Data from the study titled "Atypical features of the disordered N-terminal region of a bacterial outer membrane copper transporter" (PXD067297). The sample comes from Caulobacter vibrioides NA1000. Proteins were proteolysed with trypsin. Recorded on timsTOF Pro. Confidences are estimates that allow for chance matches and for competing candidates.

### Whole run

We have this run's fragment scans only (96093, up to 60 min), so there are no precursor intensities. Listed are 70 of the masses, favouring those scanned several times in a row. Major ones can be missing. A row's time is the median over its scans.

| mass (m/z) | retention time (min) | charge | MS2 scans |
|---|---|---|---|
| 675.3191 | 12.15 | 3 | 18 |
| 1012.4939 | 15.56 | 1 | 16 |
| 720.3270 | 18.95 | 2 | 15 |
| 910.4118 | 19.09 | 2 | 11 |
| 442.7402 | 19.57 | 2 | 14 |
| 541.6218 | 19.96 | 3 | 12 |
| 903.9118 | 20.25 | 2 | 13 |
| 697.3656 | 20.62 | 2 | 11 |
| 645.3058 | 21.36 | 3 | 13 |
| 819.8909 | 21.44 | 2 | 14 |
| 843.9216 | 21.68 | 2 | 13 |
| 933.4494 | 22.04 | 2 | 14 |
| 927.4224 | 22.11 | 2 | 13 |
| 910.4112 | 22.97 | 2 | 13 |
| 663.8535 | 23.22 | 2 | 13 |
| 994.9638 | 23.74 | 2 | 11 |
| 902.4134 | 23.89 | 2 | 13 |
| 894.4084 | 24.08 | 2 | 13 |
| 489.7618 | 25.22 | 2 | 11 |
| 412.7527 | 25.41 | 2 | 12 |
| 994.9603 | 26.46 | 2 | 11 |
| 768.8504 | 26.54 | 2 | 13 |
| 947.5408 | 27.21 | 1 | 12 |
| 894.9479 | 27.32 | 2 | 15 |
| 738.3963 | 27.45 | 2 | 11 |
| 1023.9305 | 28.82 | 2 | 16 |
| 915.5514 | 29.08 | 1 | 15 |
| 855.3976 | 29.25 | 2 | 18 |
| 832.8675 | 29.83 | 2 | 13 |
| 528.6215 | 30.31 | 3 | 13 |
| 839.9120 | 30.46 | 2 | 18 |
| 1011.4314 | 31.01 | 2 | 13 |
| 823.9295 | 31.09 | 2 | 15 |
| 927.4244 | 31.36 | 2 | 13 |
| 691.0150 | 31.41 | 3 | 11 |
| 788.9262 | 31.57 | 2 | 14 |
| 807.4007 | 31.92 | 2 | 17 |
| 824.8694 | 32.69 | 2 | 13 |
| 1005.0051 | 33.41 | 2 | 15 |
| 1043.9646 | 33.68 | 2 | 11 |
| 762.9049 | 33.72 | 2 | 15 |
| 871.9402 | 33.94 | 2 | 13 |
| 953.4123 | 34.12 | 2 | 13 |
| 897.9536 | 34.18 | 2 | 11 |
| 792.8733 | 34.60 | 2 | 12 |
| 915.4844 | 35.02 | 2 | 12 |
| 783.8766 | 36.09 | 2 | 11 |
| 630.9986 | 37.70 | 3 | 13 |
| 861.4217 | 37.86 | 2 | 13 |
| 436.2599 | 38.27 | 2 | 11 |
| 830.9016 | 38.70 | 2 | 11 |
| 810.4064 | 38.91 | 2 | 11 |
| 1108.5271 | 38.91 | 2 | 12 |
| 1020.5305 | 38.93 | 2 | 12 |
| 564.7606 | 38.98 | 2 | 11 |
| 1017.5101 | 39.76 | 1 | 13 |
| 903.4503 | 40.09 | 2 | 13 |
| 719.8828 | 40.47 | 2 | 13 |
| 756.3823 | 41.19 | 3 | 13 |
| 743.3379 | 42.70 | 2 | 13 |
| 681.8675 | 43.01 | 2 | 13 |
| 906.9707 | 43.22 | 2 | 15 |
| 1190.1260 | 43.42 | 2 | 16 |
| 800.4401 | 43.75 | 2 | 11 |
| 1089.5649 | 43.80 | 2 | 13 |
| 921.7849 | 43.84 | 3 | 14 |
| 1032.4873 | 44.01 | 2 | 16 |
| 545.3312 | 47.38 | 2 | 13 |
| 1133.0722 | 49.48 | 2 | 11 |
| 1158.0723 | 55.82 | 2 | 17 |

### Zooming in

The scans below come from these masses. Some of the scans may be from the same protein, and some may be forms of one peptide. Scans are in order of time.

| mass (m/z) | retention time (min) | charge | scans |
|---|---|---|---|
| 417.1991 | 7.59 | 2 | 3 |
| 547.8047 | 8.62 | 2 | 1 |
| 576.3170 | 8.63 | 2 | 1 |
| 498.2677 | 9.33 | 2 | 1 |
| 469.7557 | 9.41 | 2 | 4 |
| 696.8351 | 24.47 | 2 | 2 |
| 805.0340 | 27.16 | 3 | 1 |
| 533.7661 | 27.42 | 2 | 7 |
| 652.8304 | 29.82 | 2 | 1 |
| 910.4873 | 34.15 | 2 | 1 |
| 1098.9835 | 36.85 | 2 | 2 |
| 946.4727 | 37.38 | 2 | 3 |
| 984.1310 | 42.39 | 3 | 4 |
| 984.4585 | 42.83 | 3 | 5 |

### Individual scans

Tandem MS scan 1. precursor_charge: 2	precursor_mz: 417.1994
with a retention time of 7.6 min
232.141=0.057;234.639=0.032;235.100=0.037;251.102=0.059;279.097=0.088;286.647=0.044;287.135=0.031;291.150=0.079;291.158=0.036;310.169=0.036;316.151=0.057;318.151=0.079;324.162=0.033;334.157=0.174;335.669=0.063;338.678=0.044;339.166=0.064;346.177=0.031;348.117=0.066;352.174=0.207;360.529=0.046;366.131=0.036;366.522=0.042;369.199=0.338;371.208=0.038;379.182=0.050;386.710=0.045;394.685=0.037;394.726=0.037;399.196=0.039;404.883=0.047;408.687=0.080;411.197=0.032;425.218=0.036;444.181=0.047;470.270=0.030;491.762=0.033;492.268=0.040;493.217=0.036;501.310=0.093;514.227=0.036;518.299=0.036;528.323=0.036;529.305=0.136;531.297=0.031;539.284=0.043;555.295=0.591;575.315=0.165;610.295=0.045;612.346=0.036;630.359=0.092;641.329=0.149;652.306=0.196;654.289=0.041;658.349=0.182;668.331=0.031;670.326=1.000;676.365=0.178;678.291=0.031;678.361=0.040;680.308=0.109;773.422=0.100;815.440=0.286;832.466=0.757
Match: YDSVHGR
Probability: 0.99
What each peak is: 232.141: y2 | 234.639: y4++ | 251.102: a2 | 279.097: b2 | 335.669: y6++ | 348.117: b3-H2O | 352.174: y3-NH3 | 366.131: b3 | 369.199: y3 | 408.687: parent-NH3++ | 555.295: y5 | 652.306: y6-H2O | 670.326: y6

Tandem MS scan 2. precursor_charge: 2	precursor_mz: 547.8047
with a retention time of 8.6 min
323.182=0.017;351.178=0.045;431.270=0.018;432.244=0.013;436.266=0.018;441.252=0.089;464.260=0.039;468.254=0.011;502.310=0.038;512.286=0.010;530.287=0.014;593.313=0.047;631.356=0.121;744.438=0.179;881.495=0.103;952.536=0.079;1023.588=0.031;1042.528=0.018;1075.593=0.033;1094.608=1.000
Match: AAAHLEAGAKR
Probability: 0.99
What each peak is: 323.182: a4 | 351.178: b4 | 431.270: y4 | 432.244: y8-H2O++ | 436.266: a5 | 441.252: y8++ | 464.260: b5 | 468.254: y9-NH3++ | 502.310: y5 | 512.286: y10++ | 593.313: b6 | 631.356: y6 | 744.438: y7 | 881.495: y8 | 952.536: y9 | 1023.588: y10 | 1094.608: parent

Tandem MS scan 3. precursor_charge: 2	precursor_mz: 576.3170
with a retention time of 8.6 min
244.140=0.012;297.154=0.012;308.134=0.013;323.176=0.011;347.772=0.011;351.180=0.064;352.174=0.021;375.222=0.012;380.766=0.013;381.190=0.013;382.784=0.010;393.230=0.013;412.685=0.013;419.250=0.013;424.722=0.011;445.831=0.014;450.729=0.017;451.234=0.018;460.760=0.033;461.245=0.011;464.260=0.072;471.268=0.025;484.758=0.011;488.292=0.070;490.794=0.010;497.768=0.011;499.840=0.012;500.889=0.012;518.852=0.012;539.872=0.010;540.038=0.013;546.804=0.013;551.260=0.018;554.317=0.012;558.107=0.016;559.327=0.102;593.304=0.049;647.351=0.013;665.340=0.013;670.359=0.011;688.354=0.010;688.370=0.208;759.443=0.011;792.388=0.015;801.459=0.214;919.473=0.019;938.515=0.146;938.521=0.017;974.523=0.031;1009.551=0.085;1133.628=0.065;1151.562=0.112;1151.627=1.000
Relative to scan 2, the neutral mass is about 57.02 Da heavier. Recurring here: scan 2's b4, b5 and b6. Moved by the same mass: scan 2's y4 to 488.292, y5 to 559.327, y6 to 688.370, y7 to 801.459, y8 to 938.515.
Match: AAAHLEAGAK(cam)R
Probability: 0.70
What each peak is: 297.154: b6++ | 351.180: b4 | 352.174: b8-H2O++ | 460.760: y8-H2O++ | 461.245: y8-NH3++ | 464.260: b5 | 471.268: y4-NH3 | 488.292: y4 | 559.327: y5 | 593.304: b6 | 670.359: y6-H2O | 688.370: y6 | 792.388: b9 | 801.459: y7 | 938.515: y8 | 1009.551: y9 | 1151.627: parent

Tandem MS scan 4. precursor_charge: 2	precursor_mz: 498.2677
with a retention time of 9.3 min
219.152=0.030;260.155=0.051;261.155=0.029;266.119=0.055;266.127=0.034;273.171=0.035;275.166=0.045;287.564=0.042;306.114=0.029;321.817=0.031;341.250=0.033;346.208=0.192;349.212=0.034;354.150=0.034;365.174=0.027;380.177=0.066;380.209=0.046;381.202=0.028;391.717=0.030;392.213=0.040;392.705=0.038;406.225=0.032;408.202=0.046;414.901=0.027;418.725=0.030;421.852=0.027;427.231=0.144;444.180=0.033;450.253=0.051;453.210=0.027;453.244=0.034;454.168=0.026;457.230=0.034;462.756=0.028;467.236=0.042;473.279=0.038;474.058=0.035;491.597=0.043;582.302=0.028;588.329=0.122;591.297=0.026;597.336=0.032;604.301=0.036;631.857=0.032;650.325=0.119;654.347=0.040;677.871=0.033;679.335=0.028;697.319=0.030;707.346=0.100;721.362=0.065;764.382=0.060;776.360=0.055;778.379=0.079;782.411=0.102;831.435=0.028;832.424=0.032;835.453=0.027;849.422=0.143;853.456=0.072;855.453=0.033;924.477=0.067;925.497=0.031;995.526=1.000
Relative to scan 2, this peptide measures about 99.07 Da lighter. Shifted by that mass, divided by the ion's charge: that scan's y8 to 782.411 (y7 here), y8++ to 391.717 (y7++ here), y9 to 853.456 (y8 here), y10++ to 462.756 (y9++ here).
Match: AAAH(cam)LEAGAK
Probability: 0.90
What each peak is: 275.166: y3 | 346.208: y4 | 391.717: y7++ | 408.202: b4 | 427.231: y8++ | 462.756: y9++ | 588.329: y6 | 650.325: b6 | 721.362: b7 | 778.379: b8 | 782.411: y7 | 835.453: y8-H2O | 849.422: b9 | 853.456: y8 | 924.477: y9 | 995.526: parent

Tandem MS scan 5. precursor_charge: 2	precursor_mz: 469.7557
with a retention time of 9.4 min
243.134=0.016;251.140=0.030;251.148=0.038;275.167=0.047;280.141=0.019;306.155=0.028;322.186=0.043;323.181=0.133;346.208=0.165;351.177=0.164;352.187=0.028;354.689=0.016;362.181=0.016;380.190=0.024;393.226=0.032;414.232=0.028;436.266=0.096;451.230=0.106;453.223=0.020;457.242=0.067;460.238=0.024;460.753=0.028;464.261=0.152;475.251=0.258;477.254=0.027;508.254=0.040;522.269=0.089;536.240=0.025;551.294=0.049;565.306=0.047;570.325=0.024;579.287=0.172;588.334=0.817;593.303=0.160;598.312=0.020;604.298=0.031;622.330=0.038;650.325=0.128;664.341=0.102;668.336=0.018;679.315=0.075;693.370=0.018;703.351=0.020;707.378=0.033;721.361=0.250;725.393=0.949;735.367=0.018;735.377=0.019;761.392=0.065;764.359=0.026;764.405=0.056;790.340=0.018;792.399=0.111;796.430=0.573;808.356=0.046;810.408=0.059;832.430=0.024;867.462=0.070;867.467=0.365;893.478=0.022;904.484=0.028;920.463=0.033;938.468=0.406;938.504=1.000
Relative to scan 4, this peptide measures about 57.02 Da lighter. Shared peaks include scan 4's y3, y4 and y6. Moved by the same mass: scan 4's b4 to 351.177, b6 to 593.303, b7 to 664.341, b8 to 721.361, b9 to 792.399.
Match: AAAHLEAGAK
Probability: 0.99
What each peak is: 243.134: internal LE | 251.148: internal HL | 275.167: y3 | 280.141: internal AAH | 322.186: internal AHL | 323.181: a4 | 346.208: y4 | 351.177: b4 | 354.689: y7-NH3++ | 362.181: internal HLE-H2O | 380.190: internal HLE | 393.226: internal AAHL | 436.266: a5 | 451.230: internal AHLE | 457.242: y5-H2O | 460.753: parent-H2O++ | 464.261: b5 | 475.251: y5 | 565.306: a6 | 570.325: y6-H2O | 588.334: y6 | 593.303: b6 | 664.341: b7 | 693.370: a8 | 703.351: b8-H2O | 707.378: y7-H2O | 721.361: b8 | 725.393: y7 | 764.405: a9 | 792.399: b9 | 796.430: y8 | 867.467: y9 | 938.504: parent

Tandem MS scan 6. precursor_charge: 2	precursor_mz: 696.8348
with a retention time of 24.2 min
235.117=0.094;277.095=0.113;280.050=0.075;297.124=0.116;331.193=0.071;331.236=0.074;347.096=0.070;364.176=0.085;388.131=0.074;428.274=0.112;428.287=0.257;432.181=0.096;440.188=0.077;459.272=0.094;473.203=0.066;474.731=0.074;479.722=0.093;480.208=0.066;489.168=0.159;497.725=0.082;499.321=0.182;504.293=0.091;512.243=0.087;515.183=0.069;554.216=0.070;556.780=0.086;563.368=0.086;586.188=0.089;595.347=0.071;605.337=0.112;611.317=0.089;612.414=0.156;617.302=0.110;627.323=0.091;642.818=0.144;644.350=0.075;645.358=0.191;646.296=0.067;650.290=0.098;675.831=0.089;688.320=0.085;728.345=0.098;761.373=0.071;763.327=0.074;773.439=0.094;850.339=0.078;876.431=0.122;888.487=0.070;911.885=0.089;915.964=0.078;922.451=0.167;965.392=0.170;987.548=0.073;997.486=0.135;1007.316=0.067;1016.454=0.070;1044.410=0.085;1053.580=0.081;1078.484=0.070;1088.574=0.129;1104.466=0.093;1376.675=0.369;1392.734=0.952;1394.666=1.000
Match: GSC(cam)TTNC(cam)LAPIAK
Probability: 0.99
What each peak is: 277.095: a3 | 331.236: y3 | 388.131: b4-H2O | 428.287: y4 | 489.168: b5-H2O | 499.321: y5 | 612.414: y6 | 688.320: parent-NH3++ | 965.392: b9 | 987.548: y9 | 1044.410: b10-H2O | 1088.574: y10

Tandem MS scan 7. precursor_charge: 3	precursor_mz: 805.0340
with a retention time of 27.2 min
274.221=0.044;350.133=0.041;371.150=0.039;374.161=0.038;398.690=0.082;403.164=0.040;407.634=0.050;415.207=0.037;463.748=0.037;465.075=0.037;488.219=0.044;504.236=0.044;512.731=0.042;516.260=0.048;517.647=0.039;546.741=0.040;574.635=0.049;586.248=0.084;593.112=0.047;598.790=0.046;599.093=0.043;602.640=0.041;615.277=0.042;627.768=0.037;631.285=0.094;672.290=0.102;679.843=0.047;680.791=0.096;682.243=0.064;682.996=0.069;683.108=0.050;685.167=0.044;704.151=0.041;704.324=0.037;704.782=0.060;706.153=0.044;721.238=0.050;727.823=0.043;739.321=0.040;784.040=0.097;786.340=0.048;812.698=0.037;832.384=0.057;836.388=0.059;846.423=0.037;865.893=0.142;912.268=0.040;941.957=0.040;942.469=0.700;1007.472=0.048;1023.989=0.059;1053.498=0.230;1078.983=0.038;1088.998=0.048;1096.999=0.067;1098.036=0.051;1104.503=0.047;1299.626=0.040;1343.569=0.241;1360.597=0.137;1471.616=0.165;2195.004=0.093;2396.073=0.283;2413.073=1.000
Match: GYM(ox)TTIHSYTGDQPTLDTMHK
Probability: 0.90
What each peak is: 415.207: y3 | 516.260: y4 | 631.285: y5 | 672.290: b12++ | 865.893: y15++ | 942.469: y8 | 1053.498: y9-NH3 | 1096.999: y19++ | 1343.569: b12 | 1471.616: b13 | 2413.073: parent

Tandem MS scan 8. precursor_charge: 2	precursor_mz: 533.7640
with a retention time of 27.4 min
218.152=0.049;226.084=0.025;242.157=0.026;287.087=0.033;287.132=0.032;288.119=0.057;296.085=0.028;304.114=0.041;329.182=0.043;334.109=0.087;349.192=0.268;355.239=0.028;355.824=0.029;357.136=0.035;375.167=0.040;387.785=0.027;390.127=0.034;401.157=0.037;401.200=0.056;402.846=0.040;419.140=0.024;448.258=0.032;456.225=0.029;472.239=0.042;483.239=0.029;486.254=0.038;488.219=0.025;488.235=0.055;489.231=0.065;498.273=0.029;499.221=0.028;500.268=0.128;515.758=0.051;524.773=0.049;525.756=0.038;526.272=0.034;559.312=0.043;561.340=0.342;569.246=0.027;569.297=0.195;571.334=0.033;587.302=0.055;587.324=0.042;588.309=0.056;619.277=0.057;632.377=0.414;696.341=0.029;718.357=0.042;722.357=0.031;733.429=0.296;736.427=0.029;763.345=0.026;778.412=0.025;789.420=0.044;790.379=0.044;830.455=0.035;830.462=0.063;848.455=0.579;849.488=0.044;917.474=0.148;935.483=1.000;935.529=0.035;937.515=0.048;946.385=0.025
Match: MSDTALVMAK
Probability: 0.99
What each peak is: 218.152: y2 | 288.119: internal DTA | 304.114: internal SDT | 334.109: b3 | 349.192: y3 | 448.258: y4 | 561.340: y5 | 619.277: b6 | 632.377: y6 | 718.357: b7 | 733.429: y7 | 830.455: y8-H2O | 848.455: y8 | 917.474: y9-H2O | 935.483: y9

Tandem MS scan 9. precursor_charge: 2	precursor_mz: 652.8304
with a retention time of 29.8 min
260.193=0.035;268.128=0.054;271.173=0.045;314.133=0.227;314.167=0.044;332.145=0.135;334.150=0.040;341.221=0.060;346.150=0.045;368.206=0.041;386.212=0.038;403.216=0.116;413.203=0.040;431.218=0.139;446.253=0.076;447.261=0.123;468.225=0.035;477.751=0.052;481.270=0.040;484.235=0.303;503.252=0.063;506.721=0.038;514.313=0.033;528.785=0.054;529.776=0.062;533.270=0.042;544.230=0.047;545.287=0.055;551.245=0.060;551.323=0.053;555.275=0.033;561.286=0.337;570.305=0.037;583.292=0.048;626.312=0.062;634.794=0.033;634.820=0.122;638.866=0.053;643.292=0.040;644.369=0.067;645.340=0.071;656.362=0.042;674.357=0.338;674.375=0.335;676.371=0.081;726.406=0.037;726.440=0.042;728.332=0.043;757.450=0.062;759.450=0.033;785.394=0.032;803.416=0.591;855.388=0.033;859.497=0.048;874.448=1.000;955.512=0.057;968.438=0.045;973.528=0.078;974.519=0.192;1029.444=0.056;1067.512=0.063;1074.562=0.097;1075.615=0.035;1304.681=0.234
Match: ETTVAELN(deam)DALK
Probability: 0.98
What each peak is: 260.193: y2 | 314.133: b3-H2O | 332.145: b3 | 403.216: a4 | 413.203: b4-H2O | 431.218: b4 | 446.253: y4 | 484.235: b5-H2O | 528.785: y10-H2O++ | 561.286: y5 | 656.362: y6-H2O | 674.375: y6 | 785.394: y7-H2O | 803.416: y7 | 874.448: y8 | 955.512: y9-H2O | 973.528: y9 | 1074.562: y10

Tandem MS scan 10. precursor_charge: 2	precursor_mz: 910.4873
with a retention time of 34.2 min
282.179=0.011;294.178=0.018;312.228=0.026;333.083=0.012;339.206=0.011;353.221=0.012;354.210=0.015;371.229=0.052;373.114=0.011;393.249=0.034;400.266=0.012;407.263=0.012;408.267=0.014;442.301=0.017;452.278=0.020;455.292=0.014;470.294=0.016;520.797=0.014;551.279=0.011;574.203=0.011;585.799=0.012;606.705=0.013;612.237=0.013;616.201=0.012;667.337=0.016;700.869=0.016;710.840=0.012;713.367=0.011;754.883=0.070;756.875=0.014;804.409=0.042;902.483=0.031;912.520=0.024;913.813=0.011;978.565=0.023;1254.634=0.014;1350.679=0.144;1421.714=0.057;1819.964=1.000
Match: VLVSAPC(cam)DGADKTIVFK
Probability: 0.90
What each peak is: 294.178: y2 | 312.228: b3 | 371.229: internal LVSA | 393.249: y3 | 442.301: a5 | 452.278: b5-H2O | 470.294: b5 | 616.201: internal PC(cam)DGAD | 667.337: y12-NH3++ | 754.883: y14++ | 804.409: y15++ | 978.565: y9 | 1350.679: y12 | 1421.714: y13 | 1819.964: parent

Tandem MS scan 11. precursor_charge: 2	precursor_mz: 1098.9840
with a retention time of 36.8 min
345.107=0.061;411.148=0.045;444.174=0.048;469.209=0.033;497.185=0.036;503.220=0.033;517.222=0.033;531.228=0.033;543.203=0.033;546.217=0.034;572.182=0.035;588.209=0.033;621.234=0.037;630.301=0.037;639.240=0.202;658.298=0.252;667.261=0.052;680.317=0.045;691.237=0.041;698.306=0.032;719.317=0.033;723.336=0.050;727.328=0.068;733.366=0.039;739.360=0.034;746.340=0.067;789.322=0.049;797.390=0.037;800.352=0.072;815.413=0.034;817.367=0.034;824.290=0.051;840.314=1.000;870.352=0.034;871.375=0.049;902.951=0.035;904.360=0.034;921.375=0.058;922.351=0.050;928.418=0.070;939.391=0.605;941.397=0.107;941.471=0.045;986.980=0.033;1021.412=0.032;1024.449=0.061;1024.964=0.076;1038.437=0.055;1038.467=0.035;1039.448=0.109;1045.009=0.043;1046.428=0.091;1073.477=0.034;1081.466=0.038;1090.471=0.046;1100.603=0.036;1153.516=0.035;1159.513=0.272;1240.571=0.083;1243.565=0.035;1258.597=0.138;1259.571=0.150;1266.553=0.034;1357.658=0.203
Match: VNDDTLSADDLVVSNGSC(cam)TTN
Probability: 0.90
What each peak is: 345.107: internal NDD | 444.174: b4 | 621.234: y6-H2O | 639.240: y6 | 658.298: b6 | 727.328: b7-H2O | 840.314: y8 | 921.375: y9-H2O | 922.351: y9-NH3 | 939.391: y9 | 1021.412: y10-NH3 | 1038.467: y10 | 1046.428: b10 | 1090.471: parent-NH3++ | 1159.513: b11 | 1240.571: b12-H2O | 1258.597: b12 | 1266.553: y12 | 1357.658: b13

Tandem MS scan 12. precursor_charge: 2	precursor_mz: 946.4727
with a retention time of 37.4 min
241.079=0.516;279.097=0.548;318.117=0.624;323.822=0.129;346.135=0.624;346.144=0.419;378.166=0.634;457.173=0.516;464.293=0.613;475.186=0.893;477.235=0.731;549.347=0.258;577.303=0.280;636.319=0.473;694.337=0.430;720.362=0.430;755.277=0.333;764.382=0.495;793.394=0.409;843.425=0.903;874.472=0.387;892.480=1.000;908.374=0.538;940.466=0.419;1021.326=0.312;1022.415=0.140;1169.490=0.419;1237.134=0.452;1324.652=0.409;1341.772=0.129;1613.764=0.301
Match: unidentified

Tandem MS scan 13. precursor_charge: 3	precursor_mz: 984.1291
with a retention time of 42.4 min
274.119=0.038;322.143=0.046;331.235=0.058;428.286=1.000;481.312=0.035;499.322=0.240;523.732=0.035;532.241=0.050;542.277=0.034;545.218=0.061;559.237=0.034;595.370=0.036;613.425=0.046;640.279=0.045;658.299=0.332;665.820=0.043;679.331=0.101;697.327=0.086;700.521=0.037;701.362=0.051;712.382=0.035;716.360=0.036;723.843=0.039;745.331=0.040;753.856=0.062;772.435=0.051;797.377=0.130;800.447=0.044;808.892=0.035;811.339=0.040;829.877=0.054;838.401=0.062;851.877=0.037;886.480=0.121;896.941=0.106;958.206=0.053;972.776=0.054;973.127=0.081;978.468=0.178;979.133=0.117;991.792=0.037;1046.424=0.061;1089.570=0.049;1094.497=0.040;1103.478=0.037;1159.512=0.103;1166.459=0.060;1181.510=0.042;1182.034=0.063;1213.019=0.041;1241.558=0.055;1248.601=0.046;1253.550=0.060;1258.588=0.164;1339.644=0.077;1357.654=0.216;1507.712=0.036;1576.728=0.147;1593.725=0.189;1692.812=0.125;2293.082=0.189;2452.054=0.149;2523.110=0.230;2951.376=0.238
Compared with scan 11, the neutral mass is about 753.41 Da heavier. Shared peaks include scan 11's b6, b10, b11, b12 and b13. Shifted by that mass: that scan's y8 to 1593.725 (y15 here), y9 to 1692.812 (y16 here).
Match: VNDDTLSADDLVVSNGSC(cam)TTNC(cam)LAPIAK
Probability: 0.99
What each peak is: 274.119: internal C(cam)L | 331.235: y3 | 428.286: y4 | 499.322: y5 | 545.218: b5 | 595.370: y6-NH3 | 658.299: b6 | 745.331: b7 | 753.856: y14++ | 772.435: y7 | 797.377: y15++ | 838.401: y16-NH3++ | 886.480: y8 | 978.468: parent-NH3+++ | 1046.424: b10 | 1159.512: b11 | 1241.558: b12-NH3 | 1248.601: y11 | 1258.588: b12 | 1339.644: b13-H2O | 1357.654: b13 | 1576.728: y15-NH3 | 1593.725: y15 | 1692.812: y16 | 2293.082: y22 | 2452.054: b23 | 2523.110: b24

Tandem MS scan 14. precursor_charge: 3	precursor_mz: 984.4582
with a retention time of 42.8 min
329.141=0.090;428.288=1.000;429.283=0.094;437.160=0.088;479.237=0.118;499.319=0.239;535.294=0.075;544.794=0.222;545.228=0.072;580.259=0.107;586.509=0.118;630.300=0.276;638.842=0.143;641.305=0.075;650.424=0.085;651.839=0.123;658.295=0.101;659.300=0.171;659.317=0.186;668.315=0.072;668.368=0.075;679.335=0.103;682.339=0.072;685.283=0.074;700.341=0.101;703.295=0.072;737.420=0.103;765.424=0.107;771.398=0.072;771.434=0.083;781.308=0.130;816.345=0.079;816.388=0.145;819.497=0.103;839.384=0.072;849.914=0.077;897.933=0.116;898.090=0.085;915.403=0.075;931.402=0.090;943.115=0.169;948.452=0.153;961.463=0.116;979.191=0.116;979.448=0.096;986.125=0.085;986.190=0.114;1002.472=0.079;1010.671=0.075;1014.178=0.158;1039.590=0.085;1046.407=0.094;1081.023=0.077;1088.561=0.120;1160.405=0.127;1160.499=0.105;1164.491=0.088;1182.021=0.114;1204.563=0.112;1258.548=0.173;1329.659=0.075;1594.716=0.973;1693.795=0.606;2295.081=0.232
Against scan 13, this peptide measures about 0.99 Da heavier. The peaks in common include that scan's b5, b6, b10, y4 and y5. Shifted by that mass: scan 13's y15 to 1594.716, y16 to 1693.795.
Match: VNDDTLSADDLVVSN(deam)GSC(cam)TTNC(cam)LAPIAK
Probability: 0.85
What each peak is: 329.141: b3 | 428.288: y4 | 499.319: y5 | 544.794: y10++ | 545.228: b5 | 658.295: b6 | 659.317: y12-H2O++ | 668.315: y12++ | 816.388: b8 | 931.402: b9 | 1002.472: y19-NH3++ | 1046.407: b10 | 1088.561: y10 | 1594.716: y15 | 1693.795: y16

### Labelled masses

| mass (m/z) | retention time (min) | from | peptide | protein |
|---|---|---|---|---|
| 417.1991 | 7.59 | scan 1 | YDSVHGR | Glyceraldehyde 3-phosphate dehydrogenase (A0A0H3CEP3) |
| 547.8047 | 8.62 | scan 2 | AAAHLEAGAKR | Glyceraldehyde 3-phosphate dehydrogenase (A0A0H3CEP3) |
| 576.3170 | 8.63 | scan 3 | AAAHLEAGAK(cam)R (uncertain) | Glyceraldehyde 3-phosphate dehydrogenase (A0A0H3CEP3), if the peptide is right |
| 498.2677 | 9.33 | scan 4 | AAAH(cam)LEAGAK | Glyceraldehyde 3-phosphate dehydrogenase (A0A0H3CEP3) |
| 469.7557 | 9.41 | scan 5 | AAAHLEAGAK | Glyceraldehyde 3-phosphate dehydrogenase (A0A0H3CEP3) |
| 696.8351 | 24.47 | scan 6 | GSC(cam)TTNC(cam)LAPIAK | Glyceraldehyde 3-phosphate dehydrogenase (A0A0H3CEP3) |
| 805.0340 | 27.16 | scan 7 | GYM(ox)TTIHSYTGDQPTLDTMHK | Glyceraldehyde 3-phosphate dehydrogenase (A0A0H3CEP3) |
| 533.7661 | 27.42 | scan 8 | MSDTALVMAK | Glyceraldehyde 3-phosphate dehydrogenase (A0A0H3CEP3) |
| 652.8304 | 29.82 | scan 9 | ETTVAELN(deam)DALK | Glyceraldehyde 3-phosphate dehydrogenase (A0A0H3CEP3) |
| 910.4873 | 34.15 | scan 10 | VLVSAPC(cam)DGADKTIVFK | Glyceraldehyde 3-phosphate dehydrogenase (A0A0H3CEP3) |
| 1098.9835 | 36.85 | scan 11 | VNDDTLSADDLVVSNGSC(cam)TTN | Glyceraldehyde 3-phosphate dehydrogenase (A0A0H3CEP3) |
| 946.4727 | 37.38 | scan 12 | unknown | - |
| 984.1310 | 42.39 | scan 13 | VNDDTLSADDLVVSNGSC(cam)TTNC(cam)LAPIAK | Glyceraldehyde 3-phosphate dehydrogenase (A0A0H3CEP3) |
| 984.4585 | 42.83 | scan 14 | VNDDTLSADDLVVSN(deam)GSC(cam)TTNC(cam)LAPIAK | Glyceraldehyde 3-phosphate dehydrogenase (A0A0H3CEP3) |

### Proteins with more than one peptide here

- Scans 1, 2, 4, 5, 6, 7, 8, 9, 10, 11, 13 and 14: 10 peptides of Glyceraldehyde 3-phosphate dehydrogenase (CCNA_03358, A0A0H3CEP3). These scans cover residues 49-55, 108-163, 174-194, 252-263 and 324-333 of its 335 residues. Scan 3 may belong here too.